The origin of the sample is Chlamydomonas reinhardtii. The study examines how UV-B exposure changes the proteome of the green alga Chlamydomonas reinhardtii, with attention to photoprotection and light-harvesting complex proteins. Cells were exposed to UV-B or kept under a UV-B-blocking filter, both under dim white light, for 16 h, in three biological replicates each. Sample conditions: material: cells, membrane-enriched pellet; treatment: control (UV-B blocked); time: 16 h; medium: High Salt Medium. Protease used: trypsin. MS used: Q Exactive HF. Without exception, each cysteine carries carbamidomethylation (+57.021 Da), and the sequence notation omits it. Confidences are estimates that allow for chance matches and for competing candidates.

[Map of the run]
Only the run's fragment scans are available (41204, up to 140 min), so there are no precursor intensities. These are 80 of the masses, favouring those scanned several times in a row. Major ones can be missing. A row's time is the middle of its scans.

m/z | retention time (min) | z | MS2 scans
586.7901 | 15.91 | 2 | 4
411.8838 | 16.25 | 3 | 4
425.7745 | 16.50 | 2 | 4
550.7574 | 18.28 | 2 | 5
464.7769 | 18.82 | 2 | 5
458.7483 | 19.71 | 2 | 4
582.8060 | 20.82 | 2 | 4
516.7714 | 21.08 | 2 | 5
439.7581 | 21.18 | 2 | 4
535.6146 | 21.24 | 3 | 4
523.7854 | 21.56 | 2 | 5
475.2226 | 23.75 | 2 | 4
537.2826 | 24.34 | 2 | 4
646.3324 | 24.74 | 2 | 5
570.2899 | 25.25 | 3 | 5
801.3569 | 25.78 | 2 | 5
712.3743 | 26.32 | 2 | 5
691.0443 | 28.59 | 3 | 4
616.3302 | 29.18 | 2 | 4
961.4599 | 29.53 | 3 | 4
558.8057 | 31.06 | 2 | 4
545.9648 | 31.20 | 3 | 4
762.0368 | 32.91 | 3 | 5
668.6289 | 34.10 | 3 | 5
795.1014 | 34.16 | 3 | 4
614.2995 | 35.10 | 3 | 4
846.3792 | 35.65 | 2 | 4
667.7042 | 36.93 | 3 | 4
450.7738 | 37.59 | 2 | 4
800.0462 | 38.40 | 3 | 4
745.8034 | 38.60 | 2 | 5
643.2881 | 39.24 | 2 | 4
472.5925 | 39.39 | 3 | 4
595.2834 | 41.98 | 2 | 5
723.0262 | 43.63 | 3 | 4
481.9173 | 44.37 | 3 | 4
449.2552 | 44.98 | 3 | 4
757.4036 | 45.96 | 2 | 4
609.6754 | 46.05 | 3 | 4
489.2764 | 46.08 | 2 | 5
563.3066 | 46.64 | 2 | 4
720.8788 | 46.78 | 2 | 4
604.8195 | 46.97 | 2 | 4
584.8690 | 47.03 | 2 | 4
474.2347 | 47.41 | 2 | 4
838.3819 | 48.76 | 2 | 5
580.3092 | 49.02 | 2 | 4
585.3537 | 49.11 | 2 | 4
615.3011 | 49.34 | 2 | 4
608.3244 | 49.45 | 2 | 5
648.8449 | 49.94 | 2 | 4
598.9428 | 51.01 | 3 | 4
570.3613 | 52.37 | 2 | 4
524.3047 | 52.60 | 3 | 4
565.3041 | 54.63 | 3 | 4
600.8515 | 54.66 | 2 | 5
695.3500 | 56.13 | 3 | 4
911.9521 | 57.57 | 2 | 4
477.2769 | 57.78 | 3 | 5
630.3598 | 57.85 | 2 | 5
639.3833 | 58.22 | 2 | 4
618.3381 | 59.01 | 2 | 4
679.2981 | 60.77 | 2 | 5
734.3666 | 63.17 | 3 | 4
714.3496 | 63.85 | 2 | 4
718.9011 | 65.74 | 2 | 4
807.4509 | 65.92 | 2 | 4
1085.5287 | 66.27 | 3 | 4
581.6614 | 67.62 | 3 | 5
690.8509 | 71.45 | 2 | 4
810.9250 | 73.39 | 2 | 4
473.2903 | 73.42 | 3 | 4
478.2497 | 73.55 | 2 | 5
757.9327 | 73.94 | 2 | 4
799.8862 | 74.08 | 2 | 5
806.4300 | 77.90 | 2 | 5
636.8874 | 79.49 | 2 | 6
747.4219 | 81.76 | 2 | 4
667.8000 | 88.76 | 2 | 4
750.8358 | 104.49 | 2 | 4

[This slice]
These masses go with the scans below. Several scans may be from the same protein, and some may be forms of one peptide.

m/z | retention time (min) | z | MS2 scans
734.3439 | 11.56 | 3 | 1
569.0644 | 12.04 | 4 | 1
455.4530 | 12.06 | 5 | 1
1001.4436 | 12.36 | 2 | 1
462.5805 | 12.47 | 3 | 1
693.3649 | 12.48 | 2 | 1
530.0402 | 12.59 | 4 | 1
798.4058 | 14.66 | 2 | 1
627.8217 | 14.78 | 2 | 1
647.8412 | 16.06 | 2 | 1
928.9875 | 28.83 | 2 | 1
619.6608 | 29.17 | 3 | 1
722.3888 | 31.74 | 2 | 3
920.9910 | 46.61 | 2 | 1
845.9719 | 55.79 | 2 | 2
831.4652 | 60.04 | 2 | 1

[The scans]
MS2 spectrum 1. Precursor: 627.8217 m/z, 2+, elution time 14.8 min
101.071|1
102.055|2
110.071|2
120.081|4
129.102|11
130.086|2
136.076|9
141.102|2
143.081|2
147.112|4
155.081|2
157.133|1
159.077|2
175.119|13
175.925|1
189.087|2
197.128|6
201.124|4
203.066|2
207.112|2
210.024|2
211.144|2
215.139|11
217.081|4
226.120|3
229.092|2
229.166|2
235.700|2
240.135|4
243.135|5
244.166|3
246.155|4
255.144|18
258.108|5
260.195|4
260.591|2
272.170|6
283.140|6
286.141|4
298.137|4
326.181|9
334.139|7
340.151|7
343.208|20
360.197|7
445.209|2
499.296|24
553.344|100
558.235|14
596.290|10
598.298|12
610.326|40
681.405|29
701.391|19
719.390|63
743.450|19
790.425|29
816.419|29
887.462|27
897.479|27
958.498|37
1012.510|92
Fragment matches:
imm(Q) 101.071
a1 102.055
y1 175.119
SE-CO internal 189.087
DS internal 203.066
PL internal 211.144
a2 215.139
SE internal 217.081
QP internal 226.120
b2 243.135
y2 246.155
EQ internal 258.108
y3-NH3 326.181
b3-H2O 340.151
y3 343.208
y5 553.344
y6 681.405
y8 897.479
y9 1012.510
Assignment: ELDSEQPLPAR
Match confidence: almost certain, 99%
Next best: none found
Source protein: pantothenate kinase (CHLRE_13g591400v5, A0A2K3D138)

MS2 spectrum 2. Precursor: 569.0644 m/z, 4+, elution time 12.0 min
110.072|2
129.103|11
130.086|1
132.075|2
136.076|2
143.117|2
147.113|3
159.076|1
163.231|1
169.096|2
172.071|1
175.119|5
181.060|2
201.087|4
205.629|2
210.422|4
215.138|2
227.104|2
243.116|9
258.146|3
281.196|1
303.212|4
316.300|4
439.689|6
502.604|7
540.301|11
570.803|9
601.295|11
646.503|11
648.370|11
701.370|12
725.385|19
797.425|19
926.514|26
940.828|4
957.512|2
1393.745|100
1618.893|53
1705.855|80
Fragment matches:
imm(H) 110.072
y1 175.119
AE internal 201.087
y2 303.212
y14(3+) 540.301
y7 797.425
y12 1393.745
y14 1618.893
Assignment: NQAEIVPKPEEIKGSNHVKR
Match confidence: highly likely, 90%
Next best: none found
Source protein: 40S ribosomal protein S8 (CHLRE_06g272800v5, A8HVQ1)

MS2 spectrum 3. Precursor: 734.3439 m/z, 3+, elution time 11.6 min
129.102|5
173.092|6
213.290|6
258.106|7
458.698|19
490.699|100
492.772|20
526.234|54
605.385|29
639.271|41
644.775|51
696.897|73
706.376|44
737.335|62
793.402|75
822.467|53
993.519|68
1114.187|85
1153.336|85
Fragment matches:
y1-H2O 129.102
b8(2+) 490.699
b11-H2O(2+) 639.271
y7 706.376
y8 793.402
y10 993.519
Assignment: (ac)-AQTHHTM(ox)DVESLSSSEGKAK
Match confidence: about even, 60%
Next best: none found
Source protein: GPR1/FUN34/yaaH family protein (CHLRE_17g702900v5, A0A2K3CP17), if the peptide is right

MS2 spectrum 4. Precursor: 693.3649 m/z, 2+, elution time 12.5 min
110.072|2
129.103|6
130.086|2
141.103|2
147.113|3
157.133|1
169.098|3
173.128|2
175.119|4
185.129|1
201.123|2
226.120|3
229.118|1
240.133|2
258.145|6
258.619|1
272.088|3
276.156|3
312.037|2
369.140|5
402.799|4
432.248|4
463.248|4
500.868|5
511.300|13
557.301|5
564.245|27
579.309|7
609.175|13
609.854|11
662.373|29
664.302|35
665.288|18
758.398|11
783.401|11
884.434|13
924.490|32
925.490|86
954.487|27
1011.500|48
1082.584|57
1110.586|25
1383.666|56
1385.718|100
Fragment matches:
y1-H2O 129.103
y1-NH3 130.086
y1 147.113
a2 201.123
b2 229.118
y2-H2O 258.145
y2 276.156
y4 432.248
y10(2+) 579.309
b8 954.487
b9 1011.500
a10 1082.584
b10 1110.586
parent 1385.718
Assignment: VETRPLEEGVEK
Match confidence: highly likely, 90%
Next best: none found
Source protein: ACT domain-containing protein (CHLRE_01g055453v5, A0A2K3E8D8)

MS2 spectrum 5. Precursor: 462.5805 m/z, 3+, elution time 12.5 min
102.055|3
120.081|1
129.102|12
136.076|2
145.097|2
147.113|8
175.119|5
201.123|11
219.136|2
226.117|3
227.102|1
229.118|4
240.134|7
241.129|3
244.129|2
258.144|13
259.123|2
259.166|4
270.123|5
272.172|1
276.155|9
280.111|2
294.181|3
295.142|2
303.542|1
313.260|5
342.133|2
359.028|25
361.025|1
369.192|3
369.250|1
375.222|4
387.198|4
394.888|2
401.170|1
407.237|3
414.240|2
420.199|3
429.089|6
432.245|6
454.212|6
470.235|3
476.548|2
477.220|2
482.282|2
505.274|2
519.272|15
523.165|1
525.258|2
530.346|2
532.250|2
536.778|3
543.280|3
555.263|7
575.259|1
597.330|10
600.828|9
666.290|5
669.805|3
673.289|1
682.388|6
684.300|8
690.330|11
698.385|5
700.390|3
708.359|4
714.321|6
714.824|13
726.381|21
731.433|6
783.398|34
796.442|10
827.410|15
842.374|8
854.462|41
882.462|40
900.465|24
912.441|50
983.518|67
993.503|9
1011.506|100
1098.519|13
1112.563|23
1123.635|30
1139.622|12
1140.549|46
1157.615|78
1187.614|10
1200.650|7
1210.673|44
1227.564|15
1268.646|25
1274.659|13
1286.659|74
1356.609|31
The same neutral mass as scan 4, in a different charge state and at about the same time. Shared peaks include that scan's b2, b9, y1, y2 and y4.
Fragment matches:
imm(E) 102.055
y1-H2O 129.102
y1 147.113
a2 201.123
b2 229.118
y2-H2O 258.144
y2 276.155
y3 375.222
ETR internal 387.198
y4 432.245
y5-H2O 543.280
y6 690.330
y8-H2O 882.462
y8 900.465
a9 983.518
b9-H2O 993.503
b9 1011.506
y10 1157.615
y11-H2O 1268.646
y11 1286.659
Assignment: VETRPLEEGVEK
Match confidence: almost certain, 99%
Next best: none found
Source protein: ACT domain-containing protein (CHLRE_01g055453v5, A0A2K3E8D8)

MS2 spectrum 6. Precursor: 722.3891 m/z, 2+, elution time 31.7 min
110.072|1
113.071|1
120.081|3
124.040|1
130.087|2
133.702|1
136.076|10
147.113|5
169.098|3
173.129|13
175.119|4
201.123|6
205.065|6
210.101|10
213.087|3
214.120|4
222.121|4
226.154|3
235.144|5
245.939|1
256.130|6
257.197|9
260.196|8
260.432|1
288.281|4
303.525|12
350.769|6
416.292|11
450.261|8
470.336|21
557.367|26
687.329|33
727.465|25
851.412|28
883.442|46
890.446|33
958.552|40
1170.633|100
Fragment matches:
y1-NH3 130.087
y1 147.113
b2-H2O 169.098
IS-CO internal 173.129
IS internal 201.123
PD internal 213.087
b3-H2O 256.130
y2 260.196
y4 470.336
y5 557.367
y7 727.465
y10 958.552
y12 1170.633
Assignment: VSSPDGSSGISPLLK
Match confidence: almost certain, 99%
Next best: none found
Source protein: ACT domain-containing protein (CHLRE_01g055453v5, A0A2K3E8D8)

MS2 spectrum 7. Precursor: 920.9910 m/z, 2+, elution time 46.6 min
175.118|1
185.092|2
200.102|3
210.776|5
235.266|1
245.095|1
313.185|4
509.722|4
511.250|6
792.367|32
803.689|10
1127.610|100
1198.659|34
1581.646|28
Fragment matches:
y1 175.118
b2 200.102
b3 313.185
y9 1127.610
y10 1198.659
Assignment: AQLAQMAPVVKDEWVR
Match confidence: highly likely, 90%
Next best: none found
Source protein: GPR1/FUN34/yaaH family protein (CHLRE_17g702900v5, A0A2K3CP17)

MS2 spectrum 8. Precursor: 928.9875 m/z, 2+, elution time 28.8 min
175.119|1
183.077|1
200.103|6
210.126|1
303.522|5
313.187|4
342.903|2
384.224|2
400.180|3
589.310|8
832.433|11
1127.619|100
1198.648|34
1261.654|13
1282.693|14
Relative to scan 7, this peptide measures about 15.99 Da heavier. Shared peaks include scan 7's b2, b3, y1, y9 and y10.
Fragment matches:
y1 175.119
b2-NH3 183.077
b2 200.103
b3 313.187
b4 384.224
y4 589.310
y6 832.433
y9 1127.619
y10 1198.648
Assignment: AQLAQM(ox)APVVKDEWVR
Match confidence: almost certain, 99%
Next best: none found
Source protein: GPR1/FUN34/yaaH family protein (CHLRE_17g702900v5, A0A2K3CP17)

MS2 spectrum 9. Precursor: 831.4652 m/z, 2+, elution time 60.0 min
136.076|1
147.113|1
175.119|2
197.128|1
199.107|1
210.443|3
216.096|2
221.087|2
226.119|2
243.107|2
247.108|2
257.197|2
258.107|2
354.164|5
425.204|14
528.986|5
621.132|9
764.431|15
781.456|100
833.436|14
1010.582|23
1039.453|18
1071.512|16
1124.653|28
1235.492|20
Fragment matches:
y1 175.119
a2 197.128
NT internal 216.096
b3 354.164
b4 425.204
y7-NH3 764.431
y7 781.456
y9 1010.582
y10 1124.653
Assignment: (pyro)-QLEALNTKPPGELLR
Match confidence: highly likely, 90%
Next best: none found
Source protein: Intraflagellar transport protein 144 (IFT144, A9XPA7)

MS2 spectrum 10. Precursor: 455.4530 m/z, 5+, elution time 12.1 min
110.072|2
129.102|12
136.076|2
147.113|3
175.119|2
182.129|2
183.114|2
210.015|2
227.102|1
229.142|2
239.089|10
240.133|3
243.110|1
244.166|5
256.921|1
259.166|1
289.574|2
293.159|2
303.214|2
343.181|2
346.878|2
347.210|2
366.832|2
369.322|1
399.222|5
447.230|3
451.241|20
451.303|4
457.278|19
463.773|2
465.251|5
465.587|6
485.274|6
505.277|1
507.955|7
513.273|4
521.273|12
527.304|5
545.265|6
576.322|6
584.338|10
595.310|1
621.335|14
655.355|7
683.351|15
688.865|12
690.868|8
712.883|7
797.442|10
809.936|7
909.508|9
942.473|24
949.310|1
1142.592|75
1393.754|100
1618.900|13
Same neutral mass as scan 2, at another charge and at about the same time. Recurring here: that scan's y1, y2, y7, y12 and y14.
Fragment matches:
imm(H) 110.072
y1 175.119
b2 243.110
y2 303.214
y9(3+) 346.878
y9(3+) iso1 347.210
y7(2+) 399.222
y12(3+) 465.251
y12(3+) iso1 465.587
y13(3+) 507.955
y10(2+) 584.338
y12-NH3(2+) 688.865
y7 797.442
y12 1393.754
y14 1618.900
Assignment: NQAEIVPKPEEIKGSNHVKR
Match confidence: highly likely, 90%
Next best: none found
Source protein: 40S ribosomal protein S8 (CHLRE_06g272800v5, A8HVQ1)

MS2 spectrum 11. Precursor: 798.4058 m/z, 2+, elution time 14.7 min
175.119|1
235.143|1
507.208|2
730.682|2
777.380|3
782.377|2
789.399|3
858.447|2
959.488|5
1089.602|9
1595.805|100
Fragment matches:
y1 175.119
a2 235.143
b4 507.208
parent-H2O(2+) 789.399
y7-NH3 858.447
y8-NH3 959.488
y9 1089.602
parent 1595.805
Assignment: YVEDITSTNRIER
Match confidence: about even, 60%
Next best: none found
Source protein: ACT domain-containing protein (CHLRE_01g055453v5, A0A2K3E8D8), if the peptide is right

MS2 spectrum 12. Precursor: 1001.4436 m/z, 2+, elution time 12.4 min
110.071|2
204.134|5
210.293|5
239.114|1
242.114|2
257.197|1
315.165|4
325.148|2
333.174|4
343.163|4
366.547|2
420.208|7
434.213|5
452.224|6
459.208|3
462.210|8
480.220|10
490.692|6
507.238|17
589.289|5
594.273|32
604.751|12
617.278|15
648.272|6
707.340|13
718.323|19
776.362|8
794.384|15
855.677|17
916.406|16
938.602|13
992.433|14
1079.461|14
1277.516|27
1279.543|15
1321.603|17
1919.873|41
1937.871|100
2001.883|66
Fragment matches:
imm(H) 110.071
y2 204.134
b2 242.114
a3 315.165
b3-H2O 325.148
y3 333.174
b3 343.163
y4 420.208
a4 452.224
b4-H2O 462.210
b4 480.220
y5 507.238
y6 594.273
b10(2+) 604.751
b5 617.278
b11(2+) 648.272
b6 718.323
y8 794.384
parent-H2O(2+) 992.433
b9 1079.461
b11-H2O 1277.516
y13-CH4SO 1321.603
parent 2001.883
Assignment: (ac)-AQTHHTM(ox)DVESLSSSEGK
Match confidence: almost certain, 99%
Next best: none found
Source protein: GPR1/FUN34/yaaH family protein (CHLRE_17g702900v5, A0A2K3CP17)

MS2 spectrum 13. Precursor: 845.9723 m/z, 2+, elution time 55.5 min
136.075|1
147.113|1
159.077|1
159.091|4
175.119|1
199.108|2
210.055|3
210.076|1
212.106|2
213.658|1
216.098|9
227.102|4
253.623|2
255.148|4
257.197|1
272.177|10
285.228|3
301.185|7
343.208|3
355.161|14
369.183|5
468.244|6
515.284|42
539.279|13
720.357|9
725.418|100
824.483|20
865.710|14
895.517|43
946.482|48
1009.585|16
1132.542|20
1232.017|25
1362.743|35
Fragment matches:
y1 147.113
b2 159.077
PE-CO internal 199.108
b3 216.098
PE internal 227.102
PEQ internal 355.161
IPEQ internal 468.244
y5 515.284
PEQIA internal 539.279
y7 725.418
y8 824.483
y9 895.517
y13 1362.743
Assignment: SAGIPEQIAVPLPEAAK
Match confidence: almost certain, 99%
Next best: none found
Source protein: ACT domain-containing protein (CHLRE_01g055453v5, A0A2K3E8D8)

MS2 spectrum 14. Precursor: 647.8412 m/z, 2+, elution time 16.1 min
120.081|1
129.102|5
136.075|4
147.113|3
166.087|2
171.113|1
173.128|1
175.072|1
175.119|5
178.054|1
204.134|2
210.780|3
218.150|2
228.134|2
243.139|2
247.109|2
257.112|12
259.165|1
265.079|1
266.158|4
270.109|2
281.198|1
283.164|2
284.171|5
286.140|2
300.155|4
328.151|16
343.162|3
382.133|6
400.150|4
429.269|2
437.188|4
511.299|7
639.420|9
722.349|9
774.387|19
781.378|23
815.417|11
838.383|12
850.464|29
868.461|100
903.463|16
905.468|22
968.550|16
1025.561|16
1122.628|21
Fragment matches:
y1-H2O 129.102
y1 147.113
AV internal 171.113
AVG internal 228.134
b2 257.112
y2 284.171
DAV internal 286.140
a3 300.155
b3 328.151
DAVG internal 343.162
y8 868.461
Assignment: (ac)-VDAVGSQQALHK
Match confidence: highly likely, 90%
Next best: none found
Source protein: Uncharacterized protein (CHLRE_06g263800v5, A0A2K3DMX2)

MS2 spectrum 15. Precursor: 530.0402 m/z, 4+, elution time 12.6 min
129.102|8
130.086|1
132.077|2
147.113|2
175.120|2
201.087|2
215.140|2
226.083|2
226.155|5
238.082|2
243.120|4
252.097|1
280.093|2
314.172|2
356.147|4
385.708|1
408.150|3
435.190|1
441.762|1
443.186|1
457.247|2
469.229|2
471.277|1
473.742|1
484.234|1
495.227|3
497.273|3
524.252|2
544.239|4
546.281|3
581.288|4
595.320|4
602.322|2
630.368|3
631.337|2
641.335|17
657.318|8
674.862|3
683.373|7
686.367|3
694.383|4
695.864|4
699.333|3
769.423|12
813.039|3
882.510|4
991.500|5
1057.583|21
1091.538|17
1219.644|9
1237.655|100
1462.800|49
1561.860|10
Against scan 2, the neutral mass is about 156.10 Da lighter. Shifted by that mass: that scan's y2 to 147.113 (y1 here), y7 to 641.335 (y6 here), y12 to 1237.655 (y11 here), y14 to 1462.800 (y13 here).
Fragment matches:
y1-H2O 129.102
y1-NH3 130.086
y1 147.113
AE internal 201.087
b2-NH3 226.083
PK internal 226.155
AEI internal 314.172
PEE internal 356.147
y8(2+) 441.762
b4 443.186
PEEI internal 469.229
y4 497.273
PKPEE internal 581.288
y6 641.335
b12(2+) 674.862
y12(2+) 683.373
y7 769.423
y8 882.510
y11-H2O 1219.644
y11 1237.655
y13 1462.800
y14 1561.860
Assignment: NQAEIVPKPEEIKGSNHVK
Match confidence: almost certain, 99%
Next best: none found
Source protein: 40S ribosomal protein S8 (CHLRE_06g272800v5, A8HVQ1)

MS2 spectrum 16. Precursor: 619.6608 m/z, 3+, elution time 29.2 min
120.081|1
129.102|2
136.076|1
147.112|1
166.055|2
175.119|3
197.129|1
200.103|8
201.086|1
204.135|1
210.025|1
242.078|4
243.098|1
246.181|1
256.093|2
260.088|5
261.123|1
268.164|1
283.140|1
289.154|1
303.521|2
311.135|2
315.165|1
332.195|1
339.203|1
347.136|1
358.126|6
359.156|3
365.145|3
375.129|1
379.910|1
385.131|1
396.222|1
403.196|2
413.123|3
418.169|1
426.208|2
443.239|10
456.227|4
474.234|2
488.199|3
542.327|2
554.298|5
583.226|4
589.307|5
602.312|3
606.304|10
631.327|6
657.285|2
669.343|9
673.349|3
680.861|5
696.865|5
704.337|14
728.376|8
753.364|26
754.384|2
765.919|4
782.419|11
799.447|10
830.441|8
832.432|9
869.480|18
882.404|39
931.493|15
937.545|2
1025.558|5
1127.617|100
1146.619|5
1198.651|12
The same neutral mass as scan 8, in a different charge state and at about the same time. Shared peaks include that scan's b2, y1, y4, y6, y9 and y10.
Fragment matches:
y1 175.119
PV internal 197.129
b2 200.103
APV internal 268.164
AQM(ox) internal 347.136
y3-NH3 443.239
y4 589.307
y11(2+) 673.349
y5 704.337
y12-H2O(2+) 728.376
y6 832.432
y7 931.493
b10 1025.558
y9 1127.617
y10 1198.651
Assignment: AQLAQM(ox)APVVKDEWVR
Match confidence: almost certain, 99%
Next best: none found
Source protein: GPR1/FUN34/yaaH family protein (CHLRE_17g702900v5, A0A2K3CP17)

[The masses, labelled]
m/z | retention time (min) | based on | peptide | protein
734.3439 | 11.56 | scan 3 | (ac)-AQTHHTM(ox)DVESLSSSEGKAK (uncertain) | GPR1/FUN34/yaaH family protein (A0A2K3CP17), if the peptide is right
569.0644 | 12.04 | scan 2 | NQAEIVPKPEEIKGSNHVKR | 40S ribosomal protein S8 (A8HVQ1)
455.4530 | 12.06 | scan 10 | NQAEIVPKPEEIKGSNHVKR | 40S ribosomal protein S8 (A8HVQ1)
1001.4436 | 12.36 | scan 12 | (ac)-AQTHHTM(ox)DVESLSSSEGK | GPR1/FUN34/yaaH family protein (A0A2K3CP17)
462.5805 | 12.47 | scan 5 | VETRPLEEGVEK | ACT domain-containing protein (A0A2K3E8D8)
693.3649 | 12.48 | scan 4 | VETRPLEEGVEK | ACT domain-containing protein (A0A2K3E8D8)
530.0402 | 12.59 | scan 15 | NQAEIVPKPEEIKGSNHVK | 40S ribosomal protein S8 (A8HVQ1)
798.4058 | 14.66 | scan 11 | YVEDITSTNRIER (uncertain) | ACT domain-containing protein (A0A2K3E8D8), if the peptide is right
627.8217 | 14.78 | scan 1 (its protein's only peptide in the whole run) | ELDSEQPLPAR | pantothenate kinase (A0A2K3D138) (rests on one peptide)
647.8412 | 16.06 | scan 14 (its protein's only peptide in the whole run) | (ac)-VDAVGSQQALHK | Uncharacterized protein (A0A2K3DMX2) (rests on one peptide)
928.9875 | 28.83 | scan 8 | AQLAQM(ox)APVVKDEWVR | GPR1/FUN34/yaaH family protein (A0A2K3CP17)
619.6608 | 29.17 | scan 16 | AQLAQM(ox)APVVKDEWVR | GPR1/FUN34/yaaH family protein (A0A2K3CP17)
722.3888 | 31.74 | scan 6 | VSSPDGSSGISPLLK | ACT domain-containing protein (A0A2K3E8D8)
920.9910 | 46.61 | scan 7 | AQLAQMAPVVKDEWVR | GPR1/FUN34/yaaH family protein (A0A2K3CP17)
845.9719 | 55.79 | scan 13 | SAGIPEQIAVPLPEAAK | ACT domain-containing protein (A0A2K3E8D8)
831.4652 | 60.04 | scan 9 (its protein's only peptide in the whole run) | (pyro)-QLEALNTKPPGELLR | IFT144 (rests on one peptide)

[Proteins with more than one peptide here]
- Scans 2, 10 and 15: 2 peptides of 40S ribosomal protein S8 (CHLRE_06g272800v5, A8HVQ1). These scans cover residues 126-145 of its 208 residues.
- Scans 4, 5, 6 and 13: 3 peptides of ACT domain-containing protein (CHLRE_01g055453v5, A0A2K3E8D8). These scans cover residues 67-78, 239-255 and 366-380 of its 492 residues. Scan 11 may belong here too.
- Scans 7, 8, 12 and 16: 2 peptides of GPR1/FUN34/yaaH family protein (CHLRE_17g702900v5, A0A2K3CP17). These scans cover residues 2-19 and 22-37 of its 222 residues. Scan 3 may belong here too.